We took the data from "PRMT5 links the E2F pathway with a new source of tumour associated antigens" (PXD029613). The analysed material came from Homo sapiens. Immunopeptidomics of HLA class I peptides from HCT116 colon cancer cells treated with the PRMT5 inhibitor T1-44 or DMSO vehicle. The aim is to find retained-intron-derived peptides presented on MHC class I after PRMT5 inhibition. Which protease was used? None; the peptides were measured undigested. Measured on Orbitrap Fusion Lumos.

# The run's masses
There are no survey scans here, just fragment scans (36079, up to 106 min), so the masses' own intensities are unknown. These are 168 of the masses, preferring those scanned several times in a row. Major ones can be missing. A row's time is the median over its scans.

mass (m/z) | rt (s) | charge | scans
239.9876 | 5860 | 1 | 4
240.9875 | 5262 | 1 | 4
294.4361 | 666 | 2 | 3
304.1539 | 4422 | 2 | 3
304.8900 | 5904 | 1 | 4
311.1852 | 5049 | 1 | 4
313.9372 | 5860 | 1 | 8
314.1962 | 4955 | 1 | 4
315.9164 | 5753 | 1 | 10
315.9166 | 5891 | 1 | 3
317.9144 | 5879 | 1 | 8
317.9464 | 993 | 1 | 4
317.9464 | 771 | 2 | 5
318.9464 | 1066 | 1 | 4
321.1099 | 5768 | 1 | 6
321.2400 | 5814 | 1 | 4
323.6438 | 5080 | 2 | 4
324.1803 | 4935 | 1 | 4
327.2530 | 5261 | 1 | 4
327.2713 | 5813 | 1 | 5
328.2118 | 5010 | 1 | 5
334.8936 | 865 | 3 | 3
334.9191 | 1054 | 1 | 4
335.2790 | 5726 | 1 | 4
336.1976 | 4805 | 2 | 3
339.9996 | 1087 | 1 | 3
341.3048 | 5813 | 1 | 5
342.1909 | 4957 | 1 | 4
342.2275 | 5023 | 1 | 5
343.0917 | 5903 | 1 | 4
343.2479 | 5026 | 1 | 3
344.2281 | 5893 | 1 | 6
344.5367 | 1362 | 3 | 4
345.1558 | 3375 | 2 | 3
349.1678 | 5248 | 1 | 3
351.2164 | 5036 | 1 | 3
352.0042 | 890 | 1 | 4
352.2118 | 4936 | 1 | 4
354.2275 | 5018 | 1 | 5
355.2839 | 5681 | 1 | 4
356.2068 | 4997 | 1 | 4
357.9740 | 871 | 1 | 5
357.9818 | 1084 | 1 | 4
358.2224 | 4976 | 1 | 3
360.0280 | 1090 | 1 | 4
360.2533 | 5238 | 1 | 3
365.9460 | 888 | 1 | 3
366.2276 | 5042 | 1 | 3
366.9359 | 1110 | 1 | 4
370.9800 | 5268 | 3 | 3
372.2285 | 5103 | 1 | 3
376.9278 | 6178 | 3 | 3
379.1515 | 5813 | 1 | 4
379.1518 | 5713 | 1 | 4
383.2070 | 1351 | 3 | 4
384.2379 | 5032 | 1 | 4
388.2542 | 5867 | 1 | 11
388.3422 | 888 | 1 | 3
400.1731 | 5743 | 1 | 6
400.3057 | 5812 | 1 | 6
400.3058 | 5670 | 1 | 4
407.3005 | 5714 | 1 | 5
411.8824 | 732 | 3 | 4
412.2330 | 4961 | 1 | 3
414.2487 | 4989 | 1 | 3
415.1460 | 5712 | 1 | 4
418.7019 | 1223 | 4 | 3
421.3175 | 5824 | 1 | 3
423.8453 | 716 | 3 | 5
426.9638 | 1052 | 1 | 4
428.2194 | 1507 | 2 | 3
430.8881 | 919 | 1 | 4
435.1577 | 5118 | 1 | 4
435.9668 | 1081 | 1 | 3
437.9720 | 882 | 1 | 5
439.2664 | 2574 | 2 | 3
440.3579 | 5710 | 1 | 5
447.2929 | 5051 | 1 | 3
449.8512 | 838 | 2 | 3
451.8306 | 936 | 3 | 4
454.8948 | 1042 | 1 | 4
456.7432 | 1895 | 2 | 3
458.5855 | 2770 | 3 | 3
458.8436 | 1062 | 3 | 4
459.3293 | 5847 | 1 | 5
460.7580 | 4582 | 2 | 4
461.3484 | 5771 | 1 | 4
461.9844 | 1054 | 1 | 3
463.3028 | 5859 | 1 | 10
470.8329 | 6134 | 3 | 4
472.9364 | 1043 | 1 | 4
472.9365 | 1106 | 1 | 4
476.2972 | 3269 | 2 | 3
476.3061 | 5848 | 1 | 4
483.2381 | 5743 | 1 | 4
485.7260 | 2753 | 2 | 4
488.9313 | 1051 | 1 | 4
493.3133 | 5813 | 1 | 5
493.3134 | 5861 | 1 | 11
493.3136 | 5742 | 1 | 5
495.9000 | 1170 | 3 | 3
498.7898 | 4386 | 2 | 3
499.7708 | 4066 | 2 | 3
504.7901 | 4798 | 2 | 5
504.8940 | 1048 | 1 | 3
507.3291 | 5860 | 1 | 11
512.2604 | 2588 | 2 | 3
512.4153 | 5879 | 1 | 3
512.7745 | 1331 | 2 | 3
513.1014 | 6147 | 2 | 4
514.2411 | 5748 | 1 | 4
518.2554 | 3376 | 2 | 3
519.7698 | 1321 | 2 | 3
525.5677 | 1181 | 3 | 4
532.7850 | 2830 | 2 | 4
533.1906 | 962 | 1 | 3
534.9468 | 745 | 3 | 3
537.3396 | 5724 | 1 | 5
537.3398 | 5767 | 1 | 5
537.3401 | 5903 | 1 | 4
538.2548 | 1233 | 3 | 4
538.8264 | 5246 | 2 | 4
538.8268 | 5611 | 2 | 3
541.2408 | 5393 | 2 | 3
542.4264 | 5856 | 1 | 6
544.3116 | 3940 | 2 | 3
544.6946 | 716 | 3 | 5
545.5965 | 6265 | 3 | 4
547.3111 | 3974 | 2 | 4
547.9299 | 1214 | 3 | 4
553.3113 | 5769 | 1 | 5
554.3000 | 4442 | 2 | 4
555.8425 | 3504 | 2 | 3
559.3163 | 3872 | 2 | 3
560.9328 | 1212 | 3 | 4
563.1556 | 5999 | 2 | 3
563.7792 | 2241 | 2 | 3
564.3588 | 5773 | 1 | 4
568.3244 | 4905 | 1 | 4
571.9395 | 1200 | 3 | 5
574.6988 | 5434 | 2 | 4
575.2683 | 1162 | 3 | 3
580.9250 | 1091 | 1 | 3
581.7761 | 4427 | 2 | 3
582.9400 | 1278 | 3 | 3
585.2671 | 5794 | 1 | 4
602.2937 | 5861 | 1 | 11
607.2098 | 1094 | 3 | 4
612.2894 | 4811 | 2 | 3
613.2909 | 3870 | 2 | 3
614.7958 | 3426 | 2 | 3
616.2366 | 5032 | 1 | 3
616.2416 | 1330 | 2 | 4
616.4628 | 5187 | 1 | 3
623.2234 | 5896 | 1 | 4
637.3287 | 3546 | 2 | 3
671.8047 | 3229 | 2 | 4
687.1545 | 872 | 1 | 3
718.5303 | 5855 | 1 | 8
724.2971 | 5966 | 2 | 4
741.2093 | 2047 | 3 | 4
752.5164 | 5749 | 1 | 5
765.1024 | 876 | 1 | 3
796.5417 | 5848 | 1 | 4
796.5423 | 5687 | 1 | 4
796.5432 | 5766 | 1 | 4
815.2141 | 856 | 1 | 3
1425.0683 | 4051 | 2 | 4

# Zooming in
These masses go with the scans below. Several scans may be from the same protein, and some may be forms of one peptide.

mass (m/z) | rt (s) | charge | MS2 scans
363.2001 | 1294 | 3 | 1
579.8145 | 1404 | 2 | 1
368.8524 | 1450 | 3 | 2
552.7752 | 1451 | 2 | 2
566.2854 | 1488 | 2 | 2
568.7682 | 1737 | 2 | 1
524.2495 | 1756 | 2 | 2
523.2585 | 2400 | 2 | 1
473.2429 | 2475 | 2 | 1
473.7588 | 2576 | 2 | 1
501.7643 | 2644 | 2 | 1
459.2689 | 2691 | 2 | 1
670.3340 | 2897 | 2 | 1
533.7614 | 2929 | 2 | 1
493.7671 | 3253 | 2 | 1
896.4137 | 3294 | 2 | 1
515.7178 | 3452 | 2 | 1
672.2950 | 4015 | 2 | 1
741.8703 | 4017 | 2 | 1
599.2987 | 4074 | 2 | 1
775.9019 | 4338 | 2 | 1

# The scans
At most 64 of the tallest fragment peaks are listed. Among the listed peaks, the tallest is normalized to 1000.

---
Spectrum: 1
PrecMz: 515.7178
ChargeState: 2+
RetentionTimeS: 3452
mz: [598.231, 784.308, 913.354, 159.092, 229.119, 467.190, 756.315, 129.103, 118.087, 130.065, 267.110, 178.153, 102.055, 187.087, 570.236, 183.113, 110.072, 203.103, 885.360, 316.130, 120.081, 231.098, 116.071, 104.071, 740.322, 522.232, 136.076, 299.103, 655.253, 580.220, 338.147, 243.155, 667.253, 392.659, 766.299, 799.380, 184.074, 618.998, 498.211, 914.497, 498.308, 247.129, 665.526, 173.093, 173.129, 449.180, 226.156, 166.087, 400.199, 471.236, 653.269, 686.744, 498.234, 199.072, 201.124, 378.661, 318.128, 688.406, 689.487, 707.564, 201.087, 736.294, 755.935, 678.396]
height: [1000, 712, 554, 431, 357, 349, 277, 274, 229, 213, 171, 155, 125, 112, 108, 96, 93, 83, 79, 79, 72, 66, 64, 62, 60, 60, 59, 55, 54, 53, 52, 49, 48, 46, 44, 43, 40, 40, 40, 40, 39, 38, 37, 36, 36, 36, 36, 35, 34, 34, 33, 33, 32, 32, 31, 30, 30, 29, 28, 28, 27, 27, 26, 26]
Ions assigned: 118.087 -> y1, 247.129 -> y2, 267.110 -> b2, 338.147 -> b3, 467.190 -> b4, 598.231 -> b5, 784.308 -> b6, 392.659 -> b6++, 913.354 -> b7, 229.119 -> y2-H2O, 449.180 -> b4-H2O, 580.220 -> b5-H2O, 766.299 -> b6-H2O, 570.236 -> a5, 756.315 -> a6, 885.360 -> a7, 173.093 -> internal EA-CO, 201.087 -> internal EA, 316.130 -> internal WE, 318.128 -> internal MW, 102.055 -> immonium E, 110.072 -> immonium H, 159.092 -> immonium W
Top hit: HEAEMWEV
Estimated probability: 0.99

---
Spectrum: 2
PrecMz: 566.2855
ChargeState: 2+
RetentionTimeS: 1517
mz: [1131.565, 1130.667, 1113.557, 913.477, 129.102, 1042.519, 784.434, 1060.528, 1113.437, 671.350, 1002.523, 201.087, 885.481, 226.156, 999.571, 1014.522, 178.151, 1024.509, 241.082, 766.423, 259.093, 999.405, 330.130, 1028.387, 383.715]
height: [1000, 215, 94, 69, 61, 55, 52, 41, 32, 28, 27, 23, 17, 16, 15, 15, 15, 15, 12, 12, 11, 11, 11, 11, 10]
Ions assigned: 1002.523 -> y8, 259.093 -> b2, 671.350 -> b5, 784.434 -> b6, 913.477 -> b7, 1042.519 -> b8, 201.087 -> y2-H2O, 330.130 -> y3-H2O, 241.082 -> b2-H2O, 766.423 -> b6-H2O, 383.715 -> b6-H2O++, 1024.509 -> b8-H2O, 885.481 -> a7, 1014.522 -> a8, 1131.565 -> parent
Top hit: EERQKIEEA
Estimated probability: 0.99

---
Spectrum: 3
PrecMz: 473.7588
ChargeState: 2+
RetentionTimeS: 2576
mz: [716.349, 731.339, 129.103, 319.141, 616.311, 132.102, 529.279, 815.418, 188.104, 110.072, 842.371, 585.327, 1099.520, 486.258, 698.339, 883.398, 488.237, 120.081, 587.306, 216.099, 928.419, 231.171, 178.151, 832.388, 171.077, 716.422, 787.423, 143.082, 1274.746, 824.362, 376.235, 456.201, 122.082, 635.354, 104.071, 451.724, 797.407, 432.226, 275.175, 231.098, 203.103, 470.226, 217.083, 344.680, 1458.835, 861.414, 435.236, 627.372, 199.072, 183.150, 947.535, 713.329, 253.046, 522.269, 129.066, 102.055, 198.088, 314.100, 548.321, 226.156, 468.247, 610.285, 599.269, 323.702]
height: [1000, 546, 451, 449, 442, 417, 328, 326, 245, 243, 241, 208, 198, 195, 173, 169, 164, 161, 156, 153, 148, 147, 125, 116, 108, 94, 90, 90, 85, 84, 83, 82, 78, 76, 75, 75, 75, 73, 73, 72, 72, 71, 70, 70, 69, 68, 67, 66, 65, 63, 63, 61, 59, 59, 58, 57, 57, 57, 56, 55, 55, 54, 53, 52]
Ions assigned: 132.102 -> y1, 231.171 -> y2, 716.422 -> y6, 231.098 -> b2, 488.237 -> b4, 587.306 -> b5, 716.349 -> b6, 815.418 -> b7, 470.226 -> b4-H2O, 698.339 -> b6-H2O, 797.407 -> b7-H2O, 203.103 -> a2, 787.423 -> a7, 486.258 -> internal EKEV, 102.055 -> immonium E
Top hit: TEKEVEVI
Estimated probability: 0.99

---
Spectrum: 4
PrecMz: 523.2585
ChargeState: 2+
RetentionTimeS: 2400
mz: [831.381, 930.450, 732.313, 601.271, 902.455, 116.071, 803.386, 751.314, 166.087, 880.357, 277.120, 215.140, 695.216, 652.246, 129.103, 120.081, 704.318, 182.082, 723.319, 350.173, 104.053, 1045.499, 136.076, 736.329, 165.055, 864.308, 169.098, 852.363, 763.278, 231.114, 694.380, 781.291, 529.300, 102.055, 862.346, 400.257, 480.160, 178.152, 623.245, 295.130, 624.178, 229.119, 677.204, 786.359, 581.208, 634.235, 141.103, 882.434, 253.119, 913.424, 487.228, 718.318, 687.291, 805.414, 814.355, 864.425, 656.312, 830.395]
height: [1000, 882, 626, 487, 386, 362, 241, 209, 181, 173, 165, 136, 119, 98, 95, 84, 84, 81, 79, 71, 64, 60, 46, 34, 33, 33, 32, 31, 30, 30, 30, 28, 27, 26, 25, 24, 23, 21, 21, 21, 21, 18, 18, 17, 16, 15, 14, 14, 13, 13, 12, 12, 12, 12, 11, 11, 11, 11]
Ions assigned: 116.071 -> y1, 215.140 -> y2, 487.228 -> b4, 601.271 -> b5, 732.313 -> b6, 831.381 -> b7, 930.450 -> b8, 656.312 -> y6-NH3, 814.355 -> b7-NH3, 913.424 -> b8-NH3, 704.318 -> a6, 803.386 -> a7, 902.455 -> a8, 102.055 -> immonium E, 104.053 -> immonium M
Top hit: RESNNMVVP
Estimated probability: 0.99

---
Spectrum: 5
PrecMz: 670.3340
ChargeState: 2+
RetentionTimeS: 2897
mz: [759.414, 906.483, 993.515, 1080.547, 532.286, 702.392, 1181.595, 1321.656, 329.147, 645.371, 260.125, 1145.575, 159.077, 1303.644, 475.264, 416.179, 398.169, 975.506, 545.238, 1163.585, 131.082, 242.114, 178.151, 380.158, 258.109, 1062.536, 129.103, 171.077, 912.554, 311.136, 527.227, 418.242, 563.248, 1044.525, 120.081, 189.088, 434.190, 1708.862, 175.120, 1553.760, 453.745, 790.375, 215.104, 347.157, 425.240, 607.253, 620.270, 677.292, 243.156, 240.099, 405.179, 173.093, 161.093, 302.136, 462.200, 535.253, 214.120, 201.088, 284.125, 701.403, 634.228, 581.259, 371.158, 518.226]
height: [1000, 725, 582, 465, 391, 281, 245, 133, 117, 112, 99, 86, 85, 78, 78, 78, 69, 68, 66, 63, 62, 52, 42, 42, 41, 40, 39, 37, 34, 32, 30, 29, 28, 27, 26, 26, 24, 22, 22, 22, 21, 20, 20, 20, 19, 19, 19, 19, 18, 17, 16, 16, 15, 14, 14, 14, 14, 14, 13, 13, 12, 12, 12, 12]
Ions assigned: 175.120 -> y1, 418.242 -> y4, 475.264 -> y5, 532.286 -> y6, 645.371 -> y7, 702.392 -> y8, 759.414 -> y9, 906.483 -> y10, 453.745 -> y10++, 993.515 -> y11, 1080.547 -> y12, 1181.595 -> y13, 159.077 -> b2, 260.125 -> b3, 347.157 -> b4, 434.190 -> b5, 581.259 -> b6, 975.506 -> y11-H2O, 1062.536 -> y12-H2O, 1163.585 -> y13-H2O, 242.114 -> b3-H2O, 329.147 -> b4-H2O, 416.179 -> b5-H2O, 563.248 -> b6-H2O, 620.270 -> b7-H2O, 677.292 -> b8-H2O, 790.375 -> b9-H2O, 131.082 -> a2, 161.093 -> internal TS-CO, 171.077 -> internal TS-H2O, 173.093 -> internal AT, 189.088 -> internal TS, 120.081 -> immonium F
Top hit: SATSSFGGLGGGSVR
Estimated probability: 0.99

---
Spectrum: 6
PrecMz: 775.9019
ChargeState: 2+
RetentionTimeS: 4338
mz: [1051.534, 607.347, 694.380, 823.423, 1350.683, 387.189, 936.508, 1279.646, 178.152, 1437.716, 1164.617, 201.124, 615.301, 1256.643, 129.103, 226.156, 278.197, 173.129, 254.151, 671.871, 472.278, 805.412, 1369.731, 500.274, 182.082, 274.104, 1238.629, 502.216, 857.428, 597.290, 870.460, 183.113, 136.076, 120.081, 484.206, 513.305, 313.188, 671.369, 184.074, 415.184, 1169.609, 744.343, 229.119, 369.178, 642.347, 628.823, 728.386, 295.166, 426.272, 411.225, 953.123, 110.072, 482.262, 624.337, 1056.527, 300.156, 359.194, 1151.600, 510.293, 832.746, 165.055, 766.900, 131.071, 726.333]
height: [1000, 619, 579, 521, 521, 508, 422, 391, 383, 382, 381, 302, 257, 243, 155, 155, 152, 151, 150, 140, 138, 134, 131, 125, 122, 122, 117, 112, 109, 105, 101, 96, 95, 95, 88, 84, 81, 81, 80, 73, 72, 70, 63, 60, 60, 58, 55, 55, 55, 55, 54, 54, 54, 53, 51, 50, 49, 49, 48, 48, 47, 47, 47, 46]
Ions assigned: 182.082 -> y1, 295.166 -> y2, 510.293 -> y4, 607.347 -> y5, 694.380 -> y6, 823.423 -> y7, 936.508 -> y8, 1051.534 -> y9, 1164.617 -> y10, 1279.646 -> y11, 1350.683 -> y12, 1437.716 -> y13, 201.124 -> b2, 387.189 -> b4, 500.274 -> b5, 615.301 -> b6, 728.386 -> b7, 857.428 -> b8, 1169.609 -> b11, 1256.643 -> b12, 628.823 -> b12++, 1369.731 -> b13, 805.412 -> y7-H2O, 183.113 -> b2-H2O, 254.151 -> b3-H2O, 369.178 -> b4-H2O, 482.262 -> b5-H2O, 597.290 -> b6-H2O, 1151.600 -> b11-H2O, 1238.629 -> b12-H2O, 173.129 -> a2, 359.194 -> a4, 472.278 -> a5, 766.900 -> parent-H2O++, 226.156 -> internal PK, 229.119 -> internal DL, 274.104 -> internal SAD, 300.156 -> internal ADL, 313.188 -> internal SPK, 415.184 -> internal ADLD, 426.272 -> internal PKSL, 136.076 -> immonium Y
Top hit: LSADLDLESPKSLY
Estimated probability: 0.99

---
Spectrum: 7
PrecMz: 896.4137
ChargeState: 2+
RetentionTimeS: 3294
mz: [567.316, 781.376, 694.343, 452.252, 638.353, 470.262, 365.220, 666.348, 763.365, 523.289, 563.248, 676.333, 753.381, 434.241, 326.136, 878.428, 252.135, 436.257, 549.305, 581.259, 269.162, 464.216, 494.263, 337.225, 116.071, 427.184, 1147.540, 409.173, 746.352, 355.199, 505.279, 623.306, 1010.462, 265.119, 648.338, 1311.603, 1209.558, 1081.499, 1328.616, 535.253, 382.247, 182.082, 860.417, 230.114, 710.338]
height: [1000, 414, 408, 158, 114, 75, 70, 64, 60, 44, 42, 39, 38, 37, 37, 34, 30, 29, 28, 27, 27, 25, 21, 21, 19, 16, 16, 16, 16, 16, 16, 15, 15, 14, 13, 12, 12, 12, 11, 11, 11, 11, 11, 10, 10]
Ions assigned: 182.082 -> y1, 1328.616 -> y12, 265.119 -> b2, 464.216 -> b4, 1010.462 -> b9, 1081.499 -> b10, 1209.558 -> b11
Top hit: YTAQPTQGYAQTTQAY
Estimated probability: 0.90

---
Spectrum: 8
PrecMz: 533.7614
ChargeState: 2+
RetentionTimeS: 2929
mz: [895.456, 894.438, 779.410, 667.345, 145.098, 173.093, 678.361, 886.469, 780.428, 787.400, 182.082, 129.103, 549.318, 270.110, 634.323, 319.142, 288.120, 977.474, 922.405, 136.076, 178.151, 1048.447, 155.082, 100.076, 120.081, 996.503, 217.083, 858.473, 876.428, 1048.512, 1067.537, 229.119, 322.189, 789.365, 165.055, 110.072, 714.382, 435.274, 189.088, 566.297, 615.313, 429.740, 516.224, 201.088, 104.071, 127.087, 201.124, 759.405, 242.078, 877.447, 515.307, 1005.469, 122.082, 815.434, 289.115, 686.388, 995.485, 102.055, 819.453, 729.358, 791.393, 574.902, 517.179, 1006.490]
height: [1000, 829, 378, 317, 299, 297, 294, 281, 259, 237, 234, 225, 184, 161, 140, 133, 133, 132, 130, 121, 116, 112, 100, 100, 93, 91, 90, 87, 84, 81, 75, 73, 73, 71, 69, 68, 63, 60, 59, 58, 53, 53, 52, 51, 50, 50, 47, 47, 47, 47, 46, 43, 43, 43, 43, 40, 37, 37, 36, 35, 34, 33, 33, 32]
Ions assigned: 322.189 -> y2, 435.274 -> y3, 549.318 -> y4, 678.361 -> y5, 779.410 -> y6, 894.438 -> y7, 995.485 -> y8, 173.093 -> b2, 288.120 -> b3, 876.428 -> y7-H2O, 977.474 -> y8-H2O, 155.082 -> b2-H2O, 270.110 -> b3-H2O, 145.098 -> a2, 102.055 -> immonium E, 120.081 -> immonium F
Top hit: ATDTENIRF
Estimated probability: 0.99
Further peaks fit a co-eluting peptide: ATDLTREVY [z=2] - 182.082 -> y1, 566.297 -> y4, 667.345 -> y5, 780.428 -> y6, 787.400 -> b7, 886.469 -> b8, 895.456 -> y7, 996.503 -> y8

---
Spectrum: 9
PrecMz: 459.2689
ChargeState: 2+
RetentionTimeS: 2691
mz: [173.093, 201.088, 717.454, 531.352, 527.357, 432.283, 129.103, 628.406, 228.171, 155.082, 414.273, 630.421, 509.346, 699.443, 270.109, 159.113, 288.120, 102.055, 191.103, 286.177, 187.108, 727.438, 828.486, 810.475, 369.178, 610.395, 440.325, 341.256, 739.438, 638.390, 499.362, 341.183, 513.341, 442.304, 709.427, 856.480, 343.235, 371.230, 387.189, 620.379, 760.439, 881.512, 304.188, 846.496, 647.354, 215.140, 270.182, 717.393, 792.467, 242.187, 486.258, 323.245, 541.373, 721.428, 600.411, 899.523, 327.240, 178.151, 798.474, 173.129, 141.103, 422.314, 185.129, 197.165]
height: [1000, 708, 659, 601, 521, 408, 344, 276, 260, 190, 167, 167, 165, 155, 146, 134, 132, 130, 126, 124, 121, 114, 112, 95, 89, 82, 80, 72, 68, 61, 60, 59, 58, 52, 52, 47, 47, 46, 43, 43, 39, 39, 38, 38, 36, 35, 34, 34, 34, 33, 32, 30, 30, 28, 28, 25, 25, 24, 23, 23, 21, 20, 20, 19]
Ions assigned: 191.103 -> y2, 304.188 -> y3, 432.283 -> y4, 531.352 -> y5, 630.421 -> y6, 717.454 -> y7, 846.496 -> y8, 201.088 -> b2, 288.120 -> b3, 387.189 -> b4, 486.258 -> b5, 727.438 -> b7, 828.486 -> b8, 286.177 -> y3-H2O, 414.273 -> y4-H2O, 513.341 -> y5-H2O, 699.443 -> y7-H2O, 270.109 -> b3-H2O, 369.178 -> b4-H2O, 709.427 -> b7-H2O, 810.475 -> b8-H2O, 173.093 -> a2, 159.113 -> internal SV-CO, 187.108 -> internal SV, 215.140 -> internal LT, 228.171 -> internal VK, 242.187 -> internal KL, 327.240 -> internal VVK, 341.256 -> internal VKL, 343.235 -> internal KLT, 440.325 -> internal VVKL, 442.304 -> internal VKLT, 102.055 -> immonium E
Top hit: AESVVKLTA
Estimated probability: 0.99

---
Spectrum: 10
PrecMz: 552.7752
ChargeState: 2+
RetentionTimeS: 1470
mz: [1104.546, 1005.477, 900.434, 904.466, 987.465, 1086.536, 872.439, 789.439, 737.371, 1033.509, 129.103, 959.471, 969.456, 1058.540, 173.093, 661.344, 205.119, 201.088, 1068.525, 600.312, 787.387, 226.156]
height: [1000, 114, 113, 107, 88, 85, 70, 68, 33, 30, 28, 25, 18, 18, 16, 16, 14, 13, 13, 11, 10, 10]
Ions assigned: 205.119 -> y2, 661.344 -> y5, 789.439 -> y6, 904.466 -> y7, 1033.509 -> y8, 201.088 -> b2, 600.312 -> b5, 737.371 -> b6, 900.434 -> b7, 987.465 -> b8, 969.456 -> b8-H2O, 173.093 -> a2, 872.439 -> a7, 959.471 -> a8, 1104.546 -> parent
Top hit: AEDKRHYSV
Estimated probability: 0.99

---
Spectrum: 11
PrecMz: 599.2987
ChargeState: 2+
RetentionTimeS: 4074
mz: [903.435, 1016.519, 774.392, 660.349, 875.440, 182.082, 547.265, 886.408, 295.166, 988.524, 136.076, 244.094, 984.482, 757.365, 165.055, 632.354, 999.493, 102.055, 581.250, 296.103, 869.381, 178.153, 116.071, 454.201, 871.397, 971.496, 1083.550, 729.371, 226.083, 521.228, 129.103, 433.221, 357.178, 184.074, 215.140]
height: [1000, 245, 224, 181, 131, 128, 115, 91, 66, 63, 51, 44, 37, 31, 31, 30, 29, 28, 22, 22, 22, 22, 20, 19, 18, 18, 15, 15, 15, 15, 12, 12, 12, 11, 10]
Ions assigned: 182.082 -> y1, 295.166 -> y2, 433.221 -> b3, 547.265 -> b4, 660.349 -> b5, 774.392 -> b6, 903.435 -> b7, 1016.519 -> b8, 521.228 -> y4-NH3, 757.365 -> b6-NH3, 886.408 -> b7-NH3, 999.493 -> b8-NH3, 632.354 -> a5, 875.440 -> a7, 988.524 -> a8, 226.083 -> internal NE-H2O, 244.094 -> internal NE, 357.178 -> internal LNE, 102.055 -> immonium E, 136.076 -> immonium Y
Top hit: REFNLNELY
Estimated probability: 0.99

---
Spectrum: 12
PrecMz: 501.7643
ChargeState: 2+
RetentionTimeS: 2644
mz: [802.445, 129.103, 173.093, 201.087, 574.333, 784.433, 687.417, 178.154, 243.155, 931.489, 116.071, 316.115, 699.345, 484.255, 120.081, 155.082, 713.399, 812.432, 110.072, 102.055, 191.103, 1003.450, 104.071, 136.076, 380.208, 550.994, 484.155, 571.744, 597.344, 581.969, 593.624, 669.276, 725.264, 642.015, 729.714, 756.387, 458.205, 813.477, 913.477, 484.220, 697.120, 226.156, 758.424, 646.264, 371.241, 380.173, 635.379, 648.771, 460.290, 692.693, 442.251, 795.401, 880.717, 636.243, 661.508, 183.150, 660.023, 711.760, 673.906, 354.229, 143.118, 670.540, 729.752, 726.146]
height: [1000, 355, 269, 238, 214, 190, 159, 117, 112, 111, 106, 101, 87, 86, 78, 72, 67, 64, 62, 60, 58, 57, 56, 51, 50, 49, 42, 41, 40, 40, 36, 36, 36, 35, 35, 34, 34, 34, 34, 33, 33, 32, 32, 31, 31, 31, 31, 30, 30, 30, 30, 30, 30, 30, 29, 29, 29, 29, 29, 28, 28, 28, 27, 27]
Ions assigned: 191.103 -> y2, 460.290 -> y4, 574.333 -> y5, 687.417 -> y6, 802.445 -> y7, 931.489 -> y8, 201.087 -> b2, 316.115 -> b3, 699.345 -> b6, 812.432 -> b7, 913.477 -> b8, 784.433 -> y7-H2O, 795.401 -> b7-NH3, 173.093 -> a2, 371.241 -> internal RLT, 102.055 -> immonium E
Top hit: AEDLNRLTA
Estimated probability: 0.99

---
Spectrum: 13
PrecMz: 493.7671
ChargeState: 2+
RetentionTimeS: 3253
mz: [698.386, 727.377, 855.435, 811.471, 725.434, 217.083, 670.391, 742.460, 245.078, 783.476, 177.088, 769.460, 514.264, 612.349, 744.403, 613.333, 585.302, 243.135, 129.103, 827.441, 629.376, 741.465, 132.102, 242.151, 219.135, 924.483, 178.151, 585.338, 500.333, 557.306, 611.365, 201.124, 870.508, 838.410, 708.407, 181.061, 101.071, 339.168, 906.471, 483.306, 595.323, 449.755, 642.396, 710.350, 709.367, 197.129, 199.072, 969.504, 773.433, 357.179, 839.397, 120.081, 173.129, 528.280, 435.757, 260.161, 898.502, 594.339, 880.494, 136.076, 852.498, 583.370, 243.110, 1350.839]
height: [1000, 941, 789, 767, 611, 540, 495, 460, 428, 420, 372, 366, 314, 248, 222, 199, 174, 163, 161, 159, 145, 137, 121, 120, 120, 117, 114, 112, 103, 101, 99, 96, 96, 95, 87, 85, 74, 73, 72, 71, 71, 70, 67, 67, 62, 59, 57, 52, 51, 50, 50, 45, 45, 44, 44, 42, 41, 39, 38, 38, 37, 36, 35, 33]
Ions assigned: 132.102 -> y1, 260.161 -> y2, 629.376 -> y5, 742.460 -> y6, 245.078 -> b2, 514.264 -> b4, 613.333 -> b5, 727.377 -> b6, 855.435 -> b7, 242.151 -> y2-H2O, 243.135 -> y2-NH3, 357.179 -> y3-NH3, 612.349 -> y5-NH3, 725.434 -> y6-NH3, 595.323 -> b5-H2O, 709.367 -> b6-H2O, 710.350 -> b6-NH3, 838.410 -> b7-NH3, 217.083 -> a2, 585.338 -> a5, 827.441 -> a7, 243.110 -> internal NQ, 483.306 -> internal LRVN, 101.071 -> immonium Q
Top hit: DELRVNQL
Estimated probability: 0.99

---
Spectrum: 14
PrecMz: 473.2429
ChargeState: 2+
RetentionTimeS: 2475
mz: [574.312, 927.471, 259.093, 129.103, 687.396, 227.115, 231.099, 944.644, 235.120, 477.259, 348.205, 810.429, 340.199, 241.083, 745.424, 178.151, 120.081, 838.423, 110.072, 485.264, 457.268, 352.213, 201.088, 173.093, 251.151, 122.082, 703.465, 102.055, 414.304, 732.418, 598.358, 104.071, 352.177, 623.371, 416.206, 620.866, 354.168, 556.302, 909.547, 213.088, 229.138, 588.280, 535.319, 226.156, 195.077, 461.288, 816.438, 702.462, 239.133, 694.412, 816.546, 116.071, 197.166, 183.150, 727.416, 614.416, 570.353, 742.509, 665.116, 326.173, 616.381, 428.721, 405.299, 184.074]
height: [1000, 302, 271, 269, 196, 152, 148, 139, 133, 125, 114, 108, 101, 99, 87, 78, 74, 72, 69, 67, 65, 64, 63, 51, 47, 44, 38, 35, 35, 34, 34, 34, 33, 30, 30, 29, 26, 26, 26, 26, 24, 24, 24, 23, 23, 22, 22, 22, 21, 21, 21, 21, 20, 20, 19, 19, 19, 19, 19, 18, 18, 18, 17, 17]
Ions assigned: 227.115 -> y2, 340.199 -> y3, 477.259 -> y4, 239.133 -> y4++, 574.312 -> y5, 687.396 -> y6, 816.438 -> y7, 259.093 -> b2, 428.721 -> b7++, 241.083 -> b2-H2O, 354.168 -> b3-H2O, 588.280 -> b5-H2O, 838.423 -> b7-H2O, 102.055 -> a1, 231.099 -> a2, 235.120 -> internal PH, 251.151 -> internal HI, 348.205 -> internal LPH, 461.288 -> internal LPHI, 485.264 -> internal PHIH, 110.072 -> immonium H
Top hit: EELPHIHA
Estimated probability: 0.99

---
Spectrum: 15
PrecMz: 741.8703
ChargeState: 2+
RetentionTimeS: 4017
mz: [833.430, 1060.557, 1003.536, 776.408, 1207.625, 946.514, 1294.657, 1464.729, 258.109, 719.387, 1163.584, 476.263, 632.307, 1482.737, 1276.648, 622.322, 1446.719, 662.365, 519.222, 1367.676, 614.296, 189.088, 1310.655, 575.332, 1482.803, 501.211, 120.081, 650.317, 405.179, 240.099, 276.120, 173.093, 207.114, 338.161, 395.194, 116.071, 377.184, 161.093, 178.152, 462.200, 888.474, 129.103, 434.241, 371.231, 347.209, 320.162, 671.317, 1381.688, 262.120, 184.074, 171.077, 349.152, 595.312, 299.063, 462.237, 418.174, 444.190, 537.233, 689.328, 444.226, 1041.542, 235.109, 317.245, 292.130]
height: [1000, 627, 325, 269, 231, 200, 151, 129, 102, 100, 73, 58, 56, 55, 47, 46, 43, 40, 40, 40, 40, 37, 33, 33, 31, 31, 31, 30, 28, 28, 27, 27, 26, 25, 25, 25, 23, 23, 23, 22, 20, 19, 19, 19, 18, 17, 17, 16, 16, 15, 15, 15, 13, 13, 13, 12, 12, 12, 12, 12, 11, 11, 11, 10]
Ions assigned: 116.071 -> y1, 173.093 -> y2, 320.162 -> y3, 476.263 -> y4, 575.332 -> y5, 662.365 -> y6, 719.387 -> y7, 776.408 -> y8, 833.430 -> y9, 946.514 -> y10, 1003.536 -> y11, 1060.557 -> y12, 1207.625 -> y13, 1294.657 -> y14, 1381.688 -> y15, 189.088 -> b2, 276.120 -> b3, 537.233 -> b6, 650.317 -> b7, 1163.584 -> b13, 1310.655 -> b14, 1367.676 -> b15, 595.312 -> y13-H2O++, 1276.648 -> y14-H2O, 171.077 -> b2-H2O, 258.109 -> b3-H2O, 405.179 -> b4-H2O, 462.200 -> b5-H2O, 519.222 -> b6-H2O, 632.307 -> b7-H2O, 689.328 -> b8-H2O, 161.093 -> a2, 622.322 -> a7, 1482.737 -> parent, 207.114 -> internal SF-CO, 235.109 -> internal SF, 262.120 -> internal FGG, 292.130 -> internal SFG, 349.152 -> internal SFGG, 120.081 -> immonium F
Top hit: TSSFGGLGGGSVRFGP
Estimated probability: 0.99

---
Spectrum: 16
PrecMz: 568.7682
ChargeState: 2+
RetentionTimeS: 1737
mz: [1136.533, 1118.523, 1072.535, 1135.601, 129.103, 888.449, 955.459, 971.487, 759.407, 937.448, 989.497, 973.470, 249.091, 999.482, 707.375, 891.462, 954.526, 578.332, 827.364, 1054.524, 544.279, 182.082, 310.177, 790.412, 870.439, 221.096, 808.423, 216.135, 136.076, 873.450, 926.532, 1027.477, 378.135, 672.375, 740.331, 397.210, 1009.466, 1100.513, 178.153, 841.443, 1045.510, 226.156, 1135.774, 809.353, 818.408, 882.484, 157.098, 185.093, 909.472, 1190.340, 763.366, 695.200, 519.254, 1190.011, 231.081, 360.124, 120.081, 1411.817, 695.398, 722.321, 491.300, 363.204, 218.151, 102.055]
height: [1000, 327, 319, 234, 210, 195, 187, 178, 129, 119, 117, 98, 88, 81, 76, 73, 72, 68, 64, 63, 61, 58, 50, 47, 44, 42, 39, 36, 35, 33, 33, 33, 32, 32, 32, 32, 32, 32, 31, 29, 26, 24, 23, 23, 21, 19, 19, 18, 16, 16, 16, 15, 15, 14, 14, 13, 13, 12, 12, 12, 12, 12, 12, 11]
Ions assigned: 182.082 -> y1, 310.177 -> y2, 397.210 -> y3, 544.279 -> y4, 672.375 -> y5, 759.407 -> y6, 888.449 -> y7, 989.497 -> y8, 249.091 -> b2, 378.135 -> b3, 740.331 -> b6, 827.364 -> b7, 955.459 -> b8, 870.439 -> y7-H2O, 971.487 -> y8-H2O, 185.093 -> b2-CH4SO, 231.081 -> b2-H2O, 360.124 -> b3-H2O, 722.321 -> b6-H2O, 763.366 -> b7-CH4SO, 809.353 -> b7-H2O, 891.462 -> b8-CH4SO, 937.448 -> b8-H2O, 221.096 -> a2, 1136.533 -> parent, 363.204 -> internal SKF, 491.300 -> internal KFSK, 102.055 -> immonium E, 120.081 -> immonium F, 136.076 -> immonium Y
Top hit: M(ox)TESKFSKY
Estimated probability: 0.99

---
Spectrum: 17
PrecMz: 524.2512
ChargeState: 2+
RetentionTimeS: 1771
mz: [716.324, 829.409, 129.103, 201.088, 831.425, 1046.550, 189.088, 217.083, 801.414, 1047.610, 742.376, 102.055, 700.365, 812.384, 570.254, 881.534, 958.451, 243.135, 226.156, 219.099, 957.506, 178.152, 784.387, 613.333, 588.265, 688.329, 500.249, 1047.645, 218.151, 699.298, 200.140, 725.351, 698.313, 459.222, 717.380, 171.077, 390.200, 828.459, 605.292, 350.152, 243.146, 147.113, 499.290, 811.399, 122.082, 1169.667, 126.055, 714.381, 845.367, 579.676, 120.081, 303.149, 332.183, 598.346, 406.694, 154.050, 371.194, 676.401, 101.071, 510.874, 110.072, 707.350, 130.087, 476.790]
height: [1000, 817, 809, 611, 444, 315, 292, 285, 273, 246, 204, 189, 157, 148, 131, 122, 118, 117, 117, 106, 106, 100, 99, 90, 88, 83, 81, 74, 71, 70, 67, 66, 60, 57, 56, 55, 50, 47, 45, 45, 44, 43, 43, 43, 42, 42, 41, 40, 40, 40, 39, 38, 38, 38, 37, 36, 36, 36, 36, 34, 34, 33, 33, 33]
Ions assigned: 219.099 -> y2, 332.183 -> y3, 717.380 -> y6, 831.425 -> y7, 217.083 -> b2, 459.222 -> b4, 588.265 -> b5, 716.324 -> b6, 829.409 -> b7, 958.451 -> b8, 201.088 -> y2-H2O, 570.254 -> b5-H2O, 698.313 -> b6-H2O, 699.298 -> b6-NH3, 350.152 -> b6-NH3++, 811.399 -> b7-H2O, 812.384 -> b7-NH3, 406.694 -> b7-NH3++, 189.088 -> a2, 688.329 -> a6, 801.414 -> a7, 243.135 -> internal LE, 243.146 -> internal NK, 371.194 -> internal EQL, 499.290 -> internal KEQL, 500.249 -> internal NKEQ, 101.071 -> immonium Q, 102.055 -> immonium E
Top hit: SENKEQLEA
Estimated probability: 0.99

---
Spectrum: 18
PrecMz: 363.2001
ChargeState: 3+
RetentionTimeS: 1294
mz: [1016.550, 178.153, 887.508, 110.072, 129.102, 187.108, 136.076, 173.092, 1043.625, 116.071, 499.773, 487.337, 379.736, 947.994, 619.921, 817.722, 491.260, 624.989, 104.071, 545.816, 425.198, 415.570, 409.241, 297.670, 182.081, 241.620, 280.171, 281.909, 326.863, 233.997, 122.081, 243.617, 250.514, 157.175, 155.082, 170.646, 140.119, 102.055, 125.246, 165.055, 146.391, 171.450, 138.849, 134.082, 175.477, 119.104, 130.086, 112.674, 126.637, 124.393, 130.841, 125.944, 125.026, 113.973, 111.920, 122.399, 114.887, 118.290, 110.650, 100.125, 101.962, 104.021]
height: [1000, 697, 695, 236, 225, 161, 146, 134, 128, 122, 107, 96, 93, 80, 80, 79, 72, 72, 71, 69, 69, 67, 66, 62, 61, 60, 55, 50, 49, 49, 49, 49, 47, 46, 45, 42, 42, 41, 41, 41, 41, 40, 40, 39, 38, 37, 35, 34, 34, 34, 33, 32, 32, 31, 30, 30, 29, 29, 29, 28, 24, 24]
Ions assigned: 487.337 -> y4, 379.736 -> y6++, 887.508 -> y7, 1016.550 -> y8, 243.617 -> b4++, 499.773 -> b8++, 491.260 -> b8-NH3++, 173.092 -> a2, 102.055 -> immonium E
Top hit: AEERDKRLA
Estimated probability: 0.99

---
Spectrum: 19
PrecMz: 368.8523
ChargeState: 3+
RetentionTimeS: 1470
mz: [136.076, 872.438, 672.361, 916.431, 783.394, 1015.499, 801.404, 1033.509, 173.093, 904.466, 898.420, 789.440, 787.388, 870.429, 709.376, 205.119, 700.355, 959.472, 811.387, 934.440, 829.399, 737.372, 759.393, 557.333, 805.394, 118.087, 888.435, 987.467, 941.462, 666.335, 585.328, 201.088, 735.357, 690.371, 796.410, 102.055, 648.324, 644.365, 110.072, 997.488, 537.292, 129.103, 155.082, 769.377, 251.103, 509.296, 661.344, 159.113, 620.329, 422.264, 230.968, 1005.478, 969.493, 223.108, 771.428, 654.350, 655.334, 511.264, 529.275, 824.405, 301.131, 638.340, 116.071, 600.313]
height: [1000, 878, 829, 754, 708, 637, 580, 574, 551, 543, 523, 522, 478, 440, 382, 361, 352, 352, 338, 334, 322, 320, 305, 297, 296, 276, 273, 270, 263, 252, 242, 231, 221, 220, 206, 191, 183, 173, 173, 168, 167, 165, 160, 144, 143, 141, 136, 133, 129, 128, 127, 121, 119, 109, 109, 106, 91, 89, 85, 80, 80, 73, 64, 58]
Same neutral mass as scan 10, in a different charge state and at about the same time. Recurring here: scan 10's b5, b6, b8, y2, y5, y6, y7 and y8.
Ions assigned: 118.087 -> y1, 205.119 -> y2, 661.344 -> y5, 789.440 -> y6, 904.466 -> y7, 1033.509 -> y8, 201.088 -> b2, 600.313 -> b5, 737.372 -> b6, 987.467 -> b8, 771.428 -> y6-H2O, 1015.499 -> y8-H2O, 173.093 -> a2, 709.376 -> a6, 959.472 -> a8, 422.264 -> internal KRH, 529.275 -> internal EDKR, 537.292 -> internal DKRH, 585.328 -> internal KRHY, 102.055 -> immonium E, 110.072 -> immonium H, 136.076 -> immonium Y
Top hit: AEDKRHYSV
Estimated probability: 0.99

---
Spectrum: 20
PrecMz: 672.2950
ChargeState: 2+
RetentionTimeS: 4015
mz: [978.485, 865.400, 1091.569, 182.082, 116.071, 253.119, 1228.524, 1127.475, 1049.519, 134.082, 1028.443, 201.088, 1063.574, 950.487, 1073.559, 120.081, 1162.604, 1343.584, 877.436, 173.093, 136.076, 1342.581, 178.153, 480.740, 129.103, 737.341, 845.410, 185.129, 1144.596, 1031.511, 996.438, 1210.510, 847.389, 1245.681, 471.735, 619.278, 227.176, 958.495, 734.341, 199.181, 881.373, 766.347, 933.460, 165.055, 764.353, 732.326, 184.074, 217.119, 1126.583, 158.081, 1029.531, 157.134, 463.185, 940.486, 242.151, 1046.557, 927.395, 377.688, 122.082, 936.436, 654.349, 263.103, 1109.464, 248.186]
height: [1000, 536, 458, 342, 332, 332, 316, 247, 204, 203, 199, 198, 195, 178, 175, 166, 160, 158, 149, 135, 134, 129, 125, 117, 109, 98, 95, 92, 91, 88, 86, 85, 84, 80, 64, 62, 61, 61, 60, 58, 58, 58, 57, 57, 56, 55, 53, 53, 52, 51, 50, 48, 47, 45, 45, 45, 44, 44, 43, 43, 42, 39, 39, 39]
Ions assigned: 116.071 -> y1, 217.119 -> y2, 734.341 -> y6, 996.438 -> y8, 201.088 -> b2, 463.185 -> b4, 1127.475 -> b9, 1228.524 -> b10, 1109.464 -> b9-H2O, 1210.510 -> b10-H2O, 173.093 -> a2, 1343.584 -> parent, 120.081 -> immonium F
Top hit: AEFDFMEKETP
Estimated probability: 0.99

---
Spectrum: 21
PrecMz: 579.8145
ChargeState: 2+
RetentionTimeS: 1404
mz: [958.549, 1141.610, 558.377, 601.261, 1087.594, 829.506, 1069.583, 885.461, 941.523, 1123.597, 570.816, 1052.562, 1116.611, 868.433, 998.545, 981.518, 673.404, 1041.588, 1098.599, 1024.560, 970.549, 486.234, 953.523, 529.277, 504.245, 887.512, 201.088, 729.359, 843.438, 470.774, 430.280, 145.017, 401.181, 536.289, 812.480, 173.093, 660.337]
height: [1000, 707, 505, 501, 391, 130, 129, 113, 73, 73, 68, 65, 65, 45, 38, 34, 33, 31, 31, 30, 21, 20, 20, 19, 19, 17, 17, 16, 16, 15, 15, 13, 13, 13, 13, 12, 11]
Compared with scan 18, the neutral mass is about 71.04 Da heavier. Shifted by that mass: that scan's y4 to 558.377 (y5 here), y7 to 958.549 (y8 here), y8 to 1087.594 (y9 here).
Ions assigned: 430.280 -> y4, 558.377 -> y5, 673.404 -> y6, 829.506 -> y7, 958.549 -> y8, 1087.594 -> y9, 201.088 -> b2, 486.234 -> b4, 601.261 -> b5, 729.359 -> b6, 885.461 -> b7, 998.545 -> b8, 1069.583 -> b9, 812.480 -> y7-NH3, 941.523 -> y8-NH3, 470.774 -> y8-H2O++, 868.433 -> b7-NH3, 981.518 -> b8-NH3, 1052.562 -> b9-NH3, 173.093 -> a2, 970.549 -> a8, 1041.588 -> a9, 570.816 -> parent-H2O++, 401.181 -> internal ERD, 529.277 -> internal ERDK
Top hit: AEERDKRLAA
Estimated probability: 0.99

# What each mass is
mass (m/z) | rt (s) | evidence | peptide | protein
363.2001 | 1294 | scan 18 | AEERDKRLA | RPS4X (or a close relative)
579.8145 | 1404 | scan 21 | AEERDKRLAA | RPS4X (or a close relative)
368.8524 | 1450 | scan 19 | AEDKRHYSV | MFN1
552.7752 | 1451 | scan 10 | AEDKRHYSV | MFN1
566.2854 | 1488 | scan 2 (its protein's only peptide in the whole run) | EERQKIEEA | FHOD1 (rests on one peptide)
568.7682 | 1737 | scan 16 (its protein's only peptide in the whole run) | M(ox)TESKFSKY | U2SURP (rests on one peptide)
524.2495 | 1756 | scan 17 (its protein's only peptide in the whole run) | SENKEQLEA | SQLE (rests on one peptide)
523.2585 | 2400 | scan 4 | RESNNMVVP | MAU2
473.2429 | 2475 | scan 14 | EELPHIHA | BOLA2
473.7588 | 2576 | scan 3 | TEKEVEVI | TK1
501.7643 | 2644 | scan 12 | AEDLNRLTA | MAU2
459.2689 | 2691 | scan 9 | AESVVKLTA | TK1
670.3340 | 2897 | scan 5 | SATSSFGGLGGGSVR | KRT19 (or a close relative)
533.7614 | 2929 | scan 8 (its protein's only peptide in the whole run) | ATDTENIRF | GNA11 (or a close relative) (rests on one peptide)
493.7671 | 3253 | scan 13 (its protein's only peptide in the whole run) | DELRVNQL | ALG11 (rests on one peptide)
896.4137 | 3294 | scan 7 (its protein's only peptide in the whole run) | YTAQPTQGYAQTTQAY | EWSR1 (rests on one peptide)
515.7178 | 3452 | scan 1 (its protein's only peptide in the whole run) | HEAEMWEV | NUP43 (rests on one peptide)
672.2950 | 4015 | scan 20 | AEFDFMEKETP | DPY19L1
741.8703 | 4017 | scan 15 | TSSFGGLGGGSVRFGP | KRT19 (or a close relative)
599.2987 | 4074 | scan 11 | REFNLNELY | TMX2
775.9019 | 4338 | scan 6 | LSADLDLESPKSLY | NFAT5

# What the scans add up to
- Scans 3 and 9: 2 peptides of Thymidine kinase, cytosolic (TK1, P04183). These scans cover residues 143-151 and 168-175 of its 234 residues.
- Scans 4 and 12: 2 peptides of MAU2 chromatid cohesion factor homolog (MAU2, Q9Y6X3). These scans cover residues 491-499 and 516-524 of its 613 residues.
- Scans 5 and 15: 2 peptides of Keratin, type I cytoskeletal 19 (KRT19, P08727). These scans cover residues 10-27 of its 400 residues.
- Scans 18 and 21: 2 peptides of Small ribosomal subunit protein eS4, X isoform (RPS4X, P62701). These scans cover residues 249-258 of its 263 residues. Each could also come from a close relative.